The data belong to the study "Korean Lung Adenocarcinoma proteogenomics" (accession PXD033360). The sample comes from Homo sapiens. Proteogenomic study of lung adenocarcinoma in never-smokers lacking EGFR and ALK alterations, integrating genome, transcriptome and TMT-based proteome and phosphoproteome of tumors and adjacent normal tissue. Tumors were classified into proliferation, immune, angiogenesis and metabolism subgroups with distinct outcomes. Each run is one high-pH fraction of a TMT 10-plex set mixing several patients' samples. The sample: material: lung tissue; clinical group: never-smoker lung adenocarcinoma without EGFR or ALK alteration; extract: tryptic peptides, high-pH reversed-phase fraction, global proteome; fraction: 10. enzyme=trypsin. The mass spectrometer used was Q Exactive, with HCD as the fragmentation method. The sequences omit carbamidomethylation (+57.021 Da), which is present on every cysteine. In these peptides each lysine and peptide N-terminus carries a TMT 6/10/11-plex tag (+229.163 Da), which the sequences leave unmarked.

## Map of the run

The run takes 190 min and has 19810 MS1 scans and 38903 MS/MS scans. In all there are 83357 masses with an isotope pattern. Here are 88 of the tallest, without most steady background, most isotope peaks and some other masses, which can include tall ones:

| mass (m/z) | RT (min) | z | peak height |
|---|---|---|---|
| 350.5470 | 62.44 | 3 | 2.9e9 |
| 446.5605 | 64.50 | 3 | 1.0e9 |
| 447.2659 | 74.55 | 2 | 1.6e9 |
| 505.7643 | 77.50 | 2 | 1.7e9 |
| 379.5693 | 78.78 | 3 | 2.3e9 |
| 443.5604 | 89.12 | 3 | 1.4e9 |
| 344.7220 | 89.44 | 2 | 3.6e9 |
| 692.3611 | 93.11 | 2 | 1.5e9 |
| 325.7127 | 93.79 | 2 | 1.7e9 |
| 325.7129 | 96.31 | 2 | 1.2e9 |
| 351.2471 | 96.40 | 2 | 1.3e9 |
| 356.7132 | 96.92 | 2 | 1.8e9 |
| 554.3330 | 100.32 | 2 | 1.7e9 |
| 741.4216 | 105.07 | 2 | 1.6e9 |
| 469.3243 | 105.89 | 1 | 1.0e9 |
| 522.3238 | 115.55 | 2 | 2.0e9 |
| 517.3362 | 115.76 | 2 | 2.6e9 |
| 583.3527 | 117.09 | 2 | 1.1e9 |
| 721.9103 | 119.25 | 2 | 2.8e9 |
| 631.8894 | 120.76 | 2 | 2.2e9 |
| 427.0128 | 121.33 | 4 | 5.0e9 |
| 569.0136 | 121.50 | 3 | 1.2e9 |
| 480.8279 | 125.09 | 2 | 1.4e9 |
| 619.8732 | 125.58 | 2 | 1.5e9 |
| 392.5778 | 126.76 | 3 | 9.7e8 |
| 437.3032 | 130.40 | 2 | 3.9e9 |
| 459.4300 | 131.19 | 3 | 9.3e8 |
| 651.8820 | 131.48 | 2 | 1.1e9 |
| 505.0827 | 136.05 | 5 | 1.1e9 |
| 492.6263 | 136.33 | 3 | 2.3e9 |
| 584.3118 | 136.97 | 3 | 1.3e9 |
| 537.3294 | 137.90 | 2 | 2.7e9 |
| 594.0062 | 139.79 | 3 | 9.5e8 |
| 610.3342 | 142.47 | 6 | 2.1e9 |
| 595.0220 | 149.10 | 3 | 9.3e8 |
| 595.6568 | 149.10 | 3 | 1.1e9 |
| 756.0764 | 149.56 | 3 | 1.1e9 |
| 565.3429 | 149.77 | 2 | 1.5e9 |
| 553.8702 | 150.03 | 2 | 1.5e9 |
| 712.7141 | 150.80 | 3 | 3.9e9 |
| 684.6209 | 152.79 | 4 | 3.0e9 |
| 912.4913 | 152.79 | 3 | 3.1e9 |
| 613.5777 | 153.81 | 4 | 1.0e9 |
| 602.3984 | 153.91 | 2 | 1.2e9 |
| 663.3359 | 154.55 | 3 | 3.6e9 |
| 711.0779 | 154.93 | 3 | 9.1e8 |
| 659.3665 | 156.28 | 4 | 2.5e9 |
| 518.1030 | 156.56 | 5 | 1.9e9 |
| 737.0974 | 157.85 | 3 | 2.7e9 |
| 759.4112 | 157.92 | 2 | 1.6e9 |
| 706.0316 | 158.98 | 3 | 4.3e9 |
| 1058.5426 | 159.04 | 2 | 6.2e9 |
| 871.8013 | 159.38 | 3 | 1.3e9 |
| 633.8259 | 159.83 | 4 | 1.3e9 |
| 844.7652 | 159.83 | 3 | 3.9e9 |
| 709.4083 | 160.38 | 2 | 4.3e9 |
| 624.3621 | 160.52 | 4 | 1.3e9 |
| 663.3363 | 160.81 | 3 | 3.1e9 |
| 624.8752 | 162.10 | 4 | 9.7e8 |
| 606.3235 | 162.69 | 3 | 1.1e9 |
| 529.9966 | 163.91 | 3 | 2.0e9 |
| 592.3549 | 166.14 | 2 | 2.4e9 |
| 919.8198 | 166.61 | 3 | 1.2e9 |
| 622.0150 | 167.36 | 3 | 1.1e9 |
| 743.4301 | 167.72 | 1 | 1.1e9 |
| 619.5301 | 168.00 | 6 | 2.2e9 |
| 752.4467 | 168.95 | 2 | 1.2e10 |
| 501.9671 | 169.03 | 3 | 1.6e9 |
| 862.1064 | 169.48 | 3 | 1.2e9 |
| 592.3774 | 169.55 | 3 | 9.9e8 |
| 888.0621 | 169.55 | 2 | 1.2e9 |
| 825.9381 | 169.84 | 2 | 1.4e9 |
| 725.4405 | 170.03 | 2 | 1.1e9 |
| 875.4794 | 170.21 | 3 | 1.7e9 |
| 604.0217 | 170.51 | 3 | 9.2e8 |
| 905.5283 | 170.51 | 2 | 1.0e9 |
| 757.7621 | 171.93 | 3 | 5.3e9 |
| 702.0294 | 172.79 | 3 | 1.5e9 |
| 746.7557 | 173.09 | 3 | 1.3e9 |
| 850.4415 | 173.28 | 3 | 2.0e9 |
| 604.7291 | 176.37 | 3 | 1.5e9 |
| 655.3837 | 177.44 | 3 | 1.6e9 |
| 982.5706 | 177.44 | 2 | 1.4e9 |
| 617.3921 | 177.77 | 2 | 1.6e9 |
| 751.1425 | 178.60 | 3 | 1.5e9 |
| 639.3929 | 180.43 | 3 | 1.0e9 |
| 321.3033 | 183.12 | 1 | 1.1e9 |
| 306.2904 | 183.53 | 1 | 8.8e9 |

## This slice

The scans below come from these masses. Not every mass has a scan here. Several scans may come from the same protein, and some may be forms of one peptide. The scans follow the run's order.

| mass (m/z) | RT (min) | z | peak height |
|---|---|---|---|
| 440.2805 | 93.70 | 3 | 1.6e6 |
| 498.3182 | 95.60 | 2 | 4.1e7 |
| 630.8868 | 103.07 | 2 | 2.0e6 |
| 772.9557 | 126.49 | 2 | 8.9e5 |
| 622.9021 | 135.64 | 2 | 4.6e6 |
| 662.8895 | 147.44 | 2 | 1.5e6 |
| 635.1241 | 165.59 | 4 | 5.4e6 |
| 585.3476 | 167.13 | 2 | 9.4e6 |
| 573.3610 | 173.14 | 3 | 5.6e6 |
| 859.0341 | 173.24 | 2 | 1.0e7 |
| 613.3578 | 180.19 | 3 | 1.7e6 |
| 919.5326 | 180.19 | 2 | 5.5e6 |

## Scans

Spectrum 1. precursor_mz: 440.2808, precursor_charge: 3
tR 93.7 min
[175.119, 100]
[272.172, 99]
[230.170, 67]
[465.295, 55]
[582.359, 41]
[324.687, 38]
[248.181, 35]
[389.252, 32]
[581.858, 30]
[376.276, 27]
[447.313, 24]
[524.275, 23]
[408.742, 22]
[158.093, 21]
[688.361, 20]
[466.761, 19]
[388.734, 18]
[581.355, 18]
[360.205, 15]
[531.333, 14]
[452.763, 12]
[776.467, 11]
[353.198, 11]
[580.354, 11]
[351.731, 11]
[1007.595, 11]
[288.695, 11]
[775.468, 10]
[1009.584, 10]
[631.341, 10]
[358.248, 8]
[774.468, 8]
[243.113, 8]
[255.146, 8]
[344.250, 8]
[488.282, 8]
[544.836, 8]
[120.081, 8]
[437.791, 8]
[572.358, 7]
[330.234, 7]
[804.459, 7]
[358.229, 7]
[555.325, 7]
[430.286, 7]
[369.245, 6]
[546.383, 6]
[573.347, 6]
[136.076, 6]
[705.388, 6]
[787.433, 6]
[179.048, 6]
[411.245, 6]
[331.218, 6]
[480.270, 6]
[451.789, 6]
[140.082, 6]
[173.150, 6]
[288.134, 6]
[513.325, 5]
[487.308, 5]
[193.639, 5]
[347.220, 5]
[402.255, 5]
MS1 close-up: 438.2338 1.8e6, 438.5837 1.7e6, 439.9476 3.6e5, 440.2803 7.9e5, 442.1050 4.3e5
Assigned peaks:
158.093: y1-NH3
175.119: y1
230.170: cleaved tag
330.234: a1
358.229: b1
358.248: b2^2+
389.252: y3
465.295: b4^2+
513.325: b5-NH3^2+
572.358: b6^2+
Proposed peptide: QKVDLTR selected as M+1 [medium]
From: Kinesin-like protein KIF2A (KIF2A, O00139) (or a close relative), if the peptide is right

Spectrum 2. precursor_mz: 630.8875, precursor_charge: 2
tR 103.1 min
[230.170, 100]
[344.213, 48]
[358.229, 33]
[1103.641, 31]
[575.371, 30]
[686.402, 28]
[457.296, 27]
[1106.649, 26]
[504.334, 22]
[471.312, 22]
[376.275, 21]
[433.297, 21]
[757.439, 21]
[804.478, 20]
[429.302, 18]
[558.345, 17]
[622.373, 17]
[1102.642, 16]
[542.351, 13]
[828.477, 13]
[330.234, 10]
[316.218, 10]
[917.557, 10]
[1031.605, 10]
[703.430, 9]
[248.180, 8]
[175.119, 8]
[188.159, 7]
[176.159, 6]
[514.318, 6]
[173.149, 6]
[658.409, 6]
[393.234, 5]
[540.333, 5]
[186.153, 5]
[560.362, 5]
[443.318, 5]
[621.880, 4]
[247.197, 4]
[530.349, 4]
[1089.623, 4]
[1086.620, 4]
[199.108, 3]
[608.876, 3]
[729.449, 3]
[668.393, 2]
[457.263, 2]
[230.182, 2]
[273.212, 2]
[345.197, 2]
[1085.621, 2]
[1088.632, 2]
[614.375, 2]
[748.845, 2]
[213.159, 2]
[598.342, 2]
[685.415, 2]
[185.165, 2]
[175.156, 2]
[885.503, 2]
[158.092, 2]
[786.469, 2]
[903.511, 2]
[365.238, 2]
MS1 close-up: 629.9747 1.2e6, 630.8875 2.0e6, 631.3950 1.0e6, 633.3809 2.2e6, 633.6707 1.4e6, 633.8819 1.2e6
Assigned peaks:
230.170: cleaved tag
316.218: a1
344.213: b1
376.275: y1
429.302: a2
433.297: y2
457.296: b2
504.334: y3
530.349: a3
540.333: b3-H2O
558.345: b3
575.371: y4
621.880: p-H2O^2+
622.373: p-NH3^2+
658.409: a4
668.393: b4-H2O
686.402: b4
703.430: y5
729.449: a5
757.439: b5
786.469: y6-H2O
804.478: y6
828.477: b6
885.503: b7
917.557: y7
Proposed peptide: NLTQAAGK [high]
From: 2-(3-amino-3-carboxypropyl)histidine synthase subunit 2 (DPH2, Q9BQC3)

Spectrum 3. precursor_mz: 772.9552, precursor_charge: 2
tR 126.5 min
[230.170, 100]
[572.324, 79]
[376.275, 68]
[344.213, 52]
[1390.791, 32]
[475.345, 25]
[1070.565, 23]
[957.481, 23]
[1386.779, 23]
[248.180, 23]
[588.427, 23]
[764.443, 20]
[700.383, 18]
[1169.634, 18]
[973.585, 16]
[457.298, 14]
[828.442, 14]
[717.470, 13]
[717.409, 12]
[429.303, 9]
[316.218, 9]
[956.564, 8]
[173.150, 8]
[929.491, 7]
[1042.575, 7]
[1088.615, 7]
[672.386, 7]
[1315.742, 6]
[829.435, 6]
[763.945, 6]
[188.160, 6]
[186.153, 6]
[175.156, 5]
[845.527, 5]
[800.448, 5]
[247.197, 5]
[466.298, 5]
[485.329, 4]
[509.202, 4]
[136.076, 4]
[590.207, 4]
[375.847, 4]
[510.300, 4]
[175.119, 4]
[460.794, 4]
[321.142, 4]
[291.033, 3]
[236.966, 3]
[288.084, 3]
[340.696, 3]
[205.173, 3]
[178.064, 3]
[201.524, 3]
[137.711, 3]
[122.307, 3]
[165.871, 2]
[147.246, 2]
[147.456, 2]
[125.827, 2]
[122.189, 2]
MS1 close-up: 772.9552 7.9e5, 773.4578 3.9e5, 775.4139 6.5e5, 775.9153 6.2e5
Assigned peaks:
230.170: cleaved tag
316.218: a1
344.213: b1
376.275: y1
429.303: a2
457.298: b2
475.345: y2
572.324: b3
588.427: y3
672.386: a4
700.383: b4
717.470: y4
763.945: p-H2O^2+
764.443: p-NH3^2+
800.448: a5
828.442: b5
845.527: y5
929.491: a6
956.564: y6-NH3
957.481: b6
973.585: y6
1042.575: a7
1070.565: b7
1088.615: y7
1169.634: b8
Proposed peptide: NLDQQELVK [high]
From: E3 ubiquitin-protein ligase RNF166 (RNF166, Q96A37)

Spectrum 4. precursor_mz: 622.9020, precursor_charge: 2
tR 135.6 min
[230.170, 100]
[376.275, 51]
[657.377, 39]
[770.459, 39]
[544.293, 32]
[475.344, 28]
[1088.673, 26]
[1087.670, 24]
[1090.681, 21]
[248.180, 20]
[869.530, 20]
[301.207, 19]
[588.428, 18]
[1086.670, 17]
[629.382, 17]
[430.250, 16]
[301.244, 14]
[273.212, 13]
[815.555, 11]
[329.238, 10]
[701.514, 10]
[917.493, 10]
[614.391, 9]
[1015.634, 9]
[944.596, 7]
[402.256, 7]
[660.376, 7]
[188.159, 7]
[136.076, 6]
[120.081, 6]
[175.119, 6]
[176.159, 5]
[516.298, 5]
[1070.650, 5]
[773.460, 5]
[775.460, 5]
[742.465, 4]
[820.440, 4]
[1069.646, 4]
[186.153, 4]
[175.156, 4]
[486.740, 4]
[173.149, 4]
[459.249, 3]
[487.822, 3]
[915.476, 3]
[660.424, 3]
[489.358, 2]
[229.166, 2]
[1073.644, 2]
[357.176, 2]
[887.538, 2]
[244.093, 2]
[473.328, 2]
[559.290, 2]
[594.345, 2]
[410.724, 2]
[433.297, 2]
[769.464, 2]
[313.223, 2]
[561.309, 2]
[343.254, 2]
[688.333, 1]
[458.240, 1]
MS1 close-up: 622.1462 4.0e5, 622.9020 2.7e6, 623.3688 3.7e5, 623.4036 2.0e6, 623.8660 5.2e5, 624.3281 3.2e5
Assigned peaks:
230.170: cleaved tag
244.093: int. EN
273.212: a1
301.207: b1
357.176: int. ENL
376.275: y1
402.256: a2
430.250: b2
475.344: y2
516.298: a3
544.293: b3
588.428: y3
614.391: p-NH3^2+
629.382: a4
657.377: b4
701.514: y4
742.465: a5
770.459: b5
815.555: y5
869.530: b6
944.596: y6
Proposed peptide: AENLLVK [high]
From: Dedicator of cytokinesis protein 10 (DOCK10, Q96BY6)

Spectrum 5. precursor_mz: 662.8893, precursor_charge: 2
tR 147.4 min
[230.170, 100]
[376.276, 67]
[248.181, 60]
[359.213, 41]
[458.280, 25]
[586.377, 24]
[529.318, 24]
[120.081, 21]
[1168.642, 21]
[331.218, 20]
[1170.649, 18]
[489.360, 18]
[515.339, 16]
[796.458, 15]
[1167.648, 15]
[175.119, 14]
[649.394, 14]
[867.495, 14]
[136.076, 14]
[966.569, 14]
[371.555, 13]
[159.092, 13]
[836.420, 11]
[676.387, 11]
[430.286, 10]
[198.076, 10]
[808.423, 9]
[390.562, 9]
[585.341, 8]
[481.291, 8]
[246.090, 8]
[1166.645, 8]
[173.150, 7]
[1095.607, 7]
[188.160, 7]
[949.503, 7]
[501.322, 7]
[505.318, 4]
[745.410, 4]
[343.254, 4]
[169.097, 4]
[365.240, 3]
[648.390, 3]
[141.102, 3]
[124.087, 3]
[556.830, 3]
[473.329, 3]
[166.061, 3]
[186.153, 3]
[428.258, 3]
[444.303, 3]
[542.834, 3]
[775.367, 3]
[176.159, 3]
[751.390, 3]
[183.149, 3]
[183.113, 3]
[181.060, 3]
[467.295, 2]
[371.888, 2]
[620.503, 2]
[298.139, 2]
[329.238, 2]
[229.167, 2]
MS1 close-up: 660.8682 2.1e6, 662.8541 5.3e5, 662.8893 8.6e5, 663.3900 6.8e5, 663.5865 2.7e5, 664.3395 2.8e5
Assigned peaks:
120.081: imm F
230.170: cleaved tag
331.218: a1
359.213: b1
376.276: y1
430.286: a2
458.280: b2
489.360: y2
501.322: a3
529.318: b3
648.390: a4
649.394: y3
676.387: b4
796.458: y4
808.423: a5
836.420: b5
867.495: y5
949.503: b6
966.569: y6
Proposed peptide: EVAFCLK [high]
From: Group IID secretory phospholipase A2 (PLA2G2D, Q9UNK4)

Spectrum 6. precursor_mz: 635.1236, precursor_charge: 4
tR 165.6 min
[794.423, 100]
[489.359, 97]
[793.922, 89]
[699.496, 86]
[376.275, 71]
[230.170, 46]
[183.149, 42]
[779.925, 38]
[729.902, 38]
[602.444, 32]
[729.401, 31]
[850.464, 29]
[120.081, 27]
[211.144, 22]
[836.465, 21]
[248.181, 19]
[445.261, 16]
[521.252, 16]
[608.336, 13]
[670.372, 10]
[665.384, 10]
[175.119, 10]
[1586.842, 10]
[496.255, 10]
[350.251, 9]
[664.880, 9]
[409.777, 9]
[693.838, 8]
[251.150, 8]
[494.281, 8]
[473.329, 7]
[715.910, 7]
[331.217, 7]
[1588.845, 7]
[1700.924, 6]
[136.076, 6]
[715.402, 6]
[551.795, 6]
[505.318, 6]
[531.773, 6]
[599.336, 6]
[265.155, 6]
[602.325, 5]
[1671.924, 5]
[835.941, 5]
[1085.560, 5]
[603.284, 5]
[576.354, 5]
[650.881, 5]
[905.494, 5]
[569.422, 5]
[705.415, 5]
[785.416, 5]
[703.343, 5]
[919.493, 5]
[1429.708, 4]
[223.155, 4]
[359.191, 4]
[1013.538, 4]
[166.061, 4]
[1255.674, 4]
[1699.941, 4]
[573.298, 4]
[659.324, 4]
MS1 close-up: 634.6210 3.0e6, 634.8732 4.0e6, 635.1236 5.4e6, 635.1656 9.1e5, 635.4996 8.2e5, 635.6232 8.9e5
Assigned peaks:
120.081: imm F
183.149: int. PI-CO
211.144: int. PI
223.155: int. LH-CO
230.170: cleaved tag
251.150: int. LH
331.217: b1
350.251: y4^2+
376.275: y1
445.261: b2
489.359: y2
551.795: b8^2+
599.336: b4
602.444: y3
608.336: b9^2+
664.880: b10^2+
665.384: b10^2+ iso1
670.372: b5
699.496: y4
729.401: b11^2+
729.902: b11^2+ iso1
785.416: b12-NH3^2+
793.922: b12^2+
794.423: b12^2+ iso1
850.464: b13^2+
1085.560: b8-NH3
1586.842: b12
Proposed peptide: TNPGAFRELIEELHPIIK selected as M+2 [high]
From: Protein furry homolog-like (FRYL, O94915)

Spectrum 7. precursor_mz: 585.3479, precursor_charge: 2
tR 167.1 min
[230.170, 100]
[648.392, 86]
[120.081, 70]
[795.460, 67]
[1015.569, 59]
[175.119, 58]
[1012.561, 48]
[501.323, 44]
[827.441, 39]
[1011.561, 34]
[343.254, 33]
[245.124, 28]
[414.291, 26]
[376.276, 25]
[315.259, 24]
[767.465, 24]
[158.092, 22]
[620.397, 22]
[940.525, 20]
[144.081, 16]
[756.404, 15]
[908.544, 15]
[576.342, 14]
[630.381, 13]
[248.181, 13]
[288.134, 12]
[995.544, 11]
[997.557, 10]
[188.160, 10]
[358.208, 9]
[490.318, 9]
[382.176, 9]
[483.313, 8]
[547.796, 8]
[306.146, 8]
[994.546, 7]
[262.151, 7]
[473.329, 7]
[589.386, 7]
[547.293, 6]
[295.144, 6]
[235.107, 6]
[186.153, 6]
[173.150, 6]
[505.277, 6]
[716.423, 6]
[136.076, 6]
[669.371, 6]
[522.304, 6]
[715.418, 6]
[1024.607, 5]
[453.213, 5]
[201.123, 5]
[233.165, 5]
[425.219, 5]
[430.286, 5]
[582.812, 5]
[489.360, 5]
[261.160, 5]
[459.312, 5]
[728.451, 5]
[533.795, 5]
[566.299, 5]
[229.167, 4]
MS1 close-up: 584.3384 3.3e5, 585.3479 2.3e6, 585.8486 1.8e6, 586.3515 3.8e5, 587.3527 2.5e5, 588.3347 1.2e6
Assigned peaks:
120.081: imm F
158.092: y1-NH3
175.119: y1
201.123: int. LS
230.170: cleaved tag
233.165: int. FL-CO
235.107: int. SF
245.124: y2-NH3
261.160: int. FL
262.151: y2
288.134: int. ASF-H2O
295.144: int. FF
306.146: int. ASF
315.259: a1
343.254: b1
358.208: y3-NH3
382.176: int. SFF
414.291: b2
453.213: int. ASFF
473.329: a3
483.313: b3-H2O
501.323: b3
505.277: y4-NH3
522.304: y4
576.342: p-H2O^2+
620.397: a4
630.381: b4-H2O
648.392: b4
669.371: y5
756.404: y6
767.465: a5
795.460: b5
827.441: y7
908.544: b6
Proposed peptide: LASFFLSR [high]
From: Proline-, glutamic acid- and leucine-rich protein 1 (PELP1, Q8IZL8)

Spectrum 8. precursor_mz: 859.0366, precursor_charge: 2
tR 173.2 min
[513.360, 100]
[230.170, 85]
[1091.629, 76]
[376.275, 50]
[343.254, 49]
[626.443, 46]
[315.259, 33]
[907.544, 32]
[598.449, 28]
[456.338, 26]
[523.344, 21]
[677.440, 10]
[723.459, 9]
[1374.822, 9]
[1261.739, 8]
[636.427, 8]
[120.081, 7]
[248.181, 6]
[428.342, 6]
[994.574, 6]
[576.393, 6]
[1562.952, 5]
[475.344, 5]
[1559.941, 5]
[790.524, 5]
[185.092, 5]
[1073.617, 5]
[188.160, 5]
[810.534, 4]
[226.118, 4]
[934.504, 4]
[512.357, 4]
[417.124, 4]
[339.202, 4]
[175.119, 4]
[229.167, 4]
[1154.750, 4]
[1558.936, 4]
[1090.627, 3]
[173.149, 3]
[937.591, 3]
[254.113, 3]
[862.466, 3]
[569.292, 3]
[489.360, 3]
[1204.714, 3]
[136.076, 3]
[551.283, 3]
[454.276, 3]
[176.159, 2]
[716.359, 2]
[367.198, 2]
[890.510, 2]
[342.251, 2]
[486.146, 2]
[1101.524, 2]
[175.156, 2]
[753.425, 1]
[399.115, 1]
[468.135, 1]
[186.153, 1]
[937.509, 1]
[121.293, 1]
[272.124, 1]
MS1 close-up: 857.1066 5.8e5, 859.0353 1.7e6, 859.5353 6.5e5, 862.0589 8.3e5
Assigned peaks:
120.081: imm F
185.092: int. PS
230.170: cleaved tag
254.113: int. SPS-H2O
272.124: int. SPS
315.259: a1
343.254: b1
376.275: y1
428.342: a2
454.276: y6^2+
456.338: b2
513.360: b3
523.344: y2
569.292: int. PSPSSL
598.449: a4
626.443: b4
636.427: y3
723.459: y4
810.534: b6
890.510: y6-NH3
907.544: y6
994.574: y7
1073.617: y8-H2O
1091.629: y8
1204.714: y9
1261.739: y10
1374.822: y11
Proposed peptide: IIGIPSPSSLFK [high]
From: Protein furry homolog-like (FRYL, O94915)

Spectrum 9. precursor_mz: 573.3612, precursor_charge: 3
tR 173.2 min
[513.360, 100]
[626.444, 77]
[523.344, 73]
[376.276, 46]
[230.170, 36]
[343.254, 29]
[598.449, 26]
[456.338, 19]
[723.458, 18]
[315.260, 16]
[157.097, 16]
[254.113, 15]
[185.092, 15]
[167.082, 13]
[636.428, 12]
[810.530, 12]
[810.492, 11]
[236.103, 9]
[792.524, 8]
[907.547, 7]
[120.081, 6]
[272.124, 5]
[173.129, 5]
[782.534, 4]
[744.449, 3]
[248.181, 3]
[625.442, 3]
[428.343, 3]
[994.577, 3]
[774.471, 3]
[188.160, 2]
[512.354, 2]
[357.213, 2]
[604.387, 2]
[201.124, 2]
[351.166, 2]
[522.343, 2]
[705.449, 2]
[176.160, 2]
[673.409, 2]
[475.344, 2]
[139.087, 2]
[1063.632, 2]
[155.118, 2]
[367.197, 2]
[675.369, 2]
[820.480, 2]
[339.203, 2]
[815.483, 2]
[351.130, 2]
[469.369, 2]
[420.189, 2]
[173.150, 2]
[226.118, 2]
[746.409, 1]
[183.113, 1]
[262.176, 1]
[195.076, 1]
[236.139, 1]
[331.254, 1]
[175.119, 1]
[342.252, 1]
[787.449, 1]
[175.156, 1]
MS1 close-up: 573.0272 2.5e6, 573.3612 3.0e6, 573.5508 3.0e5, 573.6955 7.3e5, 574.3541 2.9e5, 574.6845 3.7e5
Assigned peaks:
120.081: imm F
157.097: int. PS-CO
167.082: int. PS-H2O
173.129: int. SL-CO
183.113: int. SL-H2O
185.092: int. PS
201.124: int. SL
230.170: cleaved tag
254.113: int. SPS-H2O
262.176: y2^2+
272.124: int. SPS
315.260: a1
343.254: b1
376.276: y1
428.343: a2
456.338: b2
513.360: b3
523.344: y2
598.449: a4
626.444: b4
636.428: y3
705.449: y4-H2O
723.458: y4
782.534: a6
792.524: b6-H2O
810.492: y5
810.530: b6
907.547: y6
994.577: y7
1063.632: b9-H2O
Proposed peptide: IIGIPSPSSLFK selected as M+1 [high]
From: Protein furry homolog-like (FRYL, O94915)

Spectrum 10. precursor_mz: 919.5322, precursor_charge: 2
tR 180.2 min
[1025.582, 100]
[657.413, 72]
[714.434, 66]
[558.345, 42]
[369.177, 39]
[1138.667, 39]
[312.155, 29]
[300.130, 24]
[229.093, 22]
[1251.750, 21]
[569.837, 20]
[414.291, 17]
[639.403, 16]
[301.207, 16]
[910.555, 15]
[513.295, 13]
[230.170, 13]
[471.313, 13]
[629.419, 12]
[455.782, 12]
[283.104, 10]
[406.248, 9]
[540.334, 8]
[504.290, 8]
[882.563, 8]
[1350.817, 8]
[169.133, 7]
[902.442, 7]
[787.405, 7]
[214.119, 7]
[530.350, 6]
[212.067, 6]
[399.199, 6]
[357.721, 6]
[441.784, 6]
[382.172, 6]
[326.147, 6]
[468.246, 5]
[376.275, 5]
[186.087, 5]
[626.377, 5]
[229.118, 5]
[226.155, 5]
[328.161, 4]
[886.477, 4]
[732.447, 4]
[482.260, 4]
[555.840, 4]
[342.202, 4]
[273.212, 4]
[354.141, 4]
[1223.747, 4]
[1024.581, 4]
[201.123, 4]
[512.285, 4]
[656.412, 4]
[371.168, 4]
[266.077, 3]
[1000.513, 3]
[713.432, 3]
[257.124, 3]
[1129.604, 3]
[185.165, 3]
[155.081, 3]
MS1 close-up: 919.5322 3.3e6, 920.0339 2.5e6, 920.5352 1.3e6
Assigned peaks:
155.081: int. GP
186.087: int. NA
201.123: int. DL-CO
214.119: int. VN
229.093: int. NN
229.118: int. DL
230.170: cleaved tag
257.124: int. NAA
273.212: a1
300.130: int. NNA
301.207: b1
312.155: int. PVD
328.161: int. VNN
342.202: int. DLL
369.177: int. GPVD
371.168: int. NNAA
399.199: int. VNNA
414.291: b2
471.313: b3
530.350: a4
540.334: b4-H2O
558.345: b4
629.419: a5
639.403: b5-H2O
657.413: b5
714.434: b6
882.563: a8
910.555: b8
1025.582: b9
1138.667: b10
1223.747: a11
1251.750: b11
1350.817: b12
Proposed peptide: ALGSVGPVDLLVNNAAV [high]
From: L-xylulose reductase (DCXR, Q7Z4W1)

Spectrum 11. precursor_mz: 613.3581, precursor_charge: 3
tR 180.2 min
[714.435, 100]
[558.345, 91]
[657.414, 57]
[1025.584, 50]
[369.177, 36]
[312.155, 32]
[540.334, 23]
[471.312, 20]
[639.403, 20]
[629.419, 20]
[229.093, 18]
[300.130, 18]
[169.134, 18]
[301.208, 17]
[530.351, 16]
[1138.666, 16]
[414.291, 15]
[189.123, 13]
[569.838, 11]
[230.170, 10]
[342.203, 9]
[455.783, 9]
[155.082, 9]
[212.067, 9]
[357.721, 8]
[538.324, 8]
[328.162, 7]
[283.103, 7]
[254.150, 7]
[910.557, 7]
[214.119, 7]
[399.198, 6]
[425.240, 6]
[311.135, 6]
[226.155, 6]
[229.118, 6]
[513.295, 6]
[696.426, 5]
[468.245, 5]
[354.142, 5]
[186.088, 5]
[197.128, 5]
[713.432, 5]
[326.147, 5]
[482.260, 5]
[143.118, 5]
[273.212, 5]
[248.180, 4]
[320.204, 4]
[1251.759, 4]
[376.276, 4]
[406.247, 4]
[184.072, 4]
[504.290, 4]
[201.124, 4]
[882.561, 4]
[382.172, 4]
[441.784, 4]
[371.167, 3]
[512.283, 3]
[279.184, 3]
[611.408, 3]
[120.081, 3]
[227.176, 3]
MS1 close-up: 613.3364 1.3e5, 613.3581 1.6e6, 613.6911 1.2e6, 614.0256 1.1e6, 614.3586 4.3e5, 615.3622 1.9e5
The same neutral mass as scan 10, in a different charge state and at about the same time. The peaks in common include scan 10's b3, b4, b5, b6, b8, b9, b10 and b11.
Assigned peaks:
155.082: int. GP
169.134: int. PV-CO
186.088: int. NA
189.123: y2
197.128: int. PV
201.124: int. DL-CO
214.119: int. VN
227.176: int. LL
229.093: int. NN
229.118: int. DL
230.170: cleaved tag
254.150: int. VGP
273.212: a1
300.130: int. NNA
301.208: b1
312.155: int. PVD
328.162: int. VNN
342.203: int. DLL
369.177: int. GPVD
371.167: int. NNAA
399.198: int. VNNA
414.291: b2
425.240: int. PVDL
471.312: b3
513.295: y16^3+
530.351: a4
538.324: int. PVDLL
540.334: b4-H2O
558.345: b4
629.419: a5
639.403: b5-H2O
657.414: b5
696.426: b6-H2O
714.435: b6
882.561: a8
910.557: b8
1025.584: b9
1138.666: b10
1251.759: b11
Proposed peptide: ALGSVGPVDLLVNNAAV [high]
From: L-xylulose reductase (DCXR, Q7Z4W1)

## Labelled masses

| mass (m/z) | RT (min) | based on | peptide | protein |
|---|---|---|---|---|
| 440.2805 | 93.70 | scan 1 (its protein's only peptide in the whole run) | QKVDLTR selected as M+1 (uncertain) | KIF2A (or a close relative), if the peptide is right (rests on one peptide) |
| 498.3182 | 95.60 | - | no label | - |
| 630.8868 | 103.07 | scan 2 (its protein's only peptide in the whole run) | NLTQAAGK | DPH2 (rests on one peptide) |
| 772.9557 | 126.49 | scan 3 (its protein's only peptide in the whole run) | NLDQQELVK | RNF166 (rests on one peptide) |
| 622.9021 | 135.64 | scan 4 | AENLLVK | DOCK10 |
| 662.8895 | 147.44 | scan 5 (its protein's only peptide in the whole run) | EVAFCLK | PLA2G2D (rests on one peptide) |
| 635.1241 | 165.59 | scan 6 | TNPGAFRELIEELHPIIK selected as M+2 | FRYL |
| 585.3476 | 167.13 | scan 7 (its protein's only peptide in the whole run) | LASFFLSR | PELP1 (rests on one peptide) |
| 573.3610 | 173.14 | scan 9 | IIGIPSPSSLFK selected as M+1 | FRYL |
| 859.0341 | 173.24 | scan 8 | IIGIPSPSSLFK | FRYL |
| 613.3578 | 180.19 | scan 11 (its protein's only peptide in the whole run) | ALGSVGPVDLLVNNAAV | DCXR (rests on one peptide) |
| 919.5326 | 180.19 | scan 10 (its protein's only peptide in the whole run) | ALGSVGPVDLLVNNAAV | DCXR (rests on one peptide) |

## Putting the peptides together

- Scans 6, 8 and 9: 2 peptides of Protein furry homolog-like (FRYL, O94915). These scans cover residues 908-919 and 943-960 of its 3013 residues.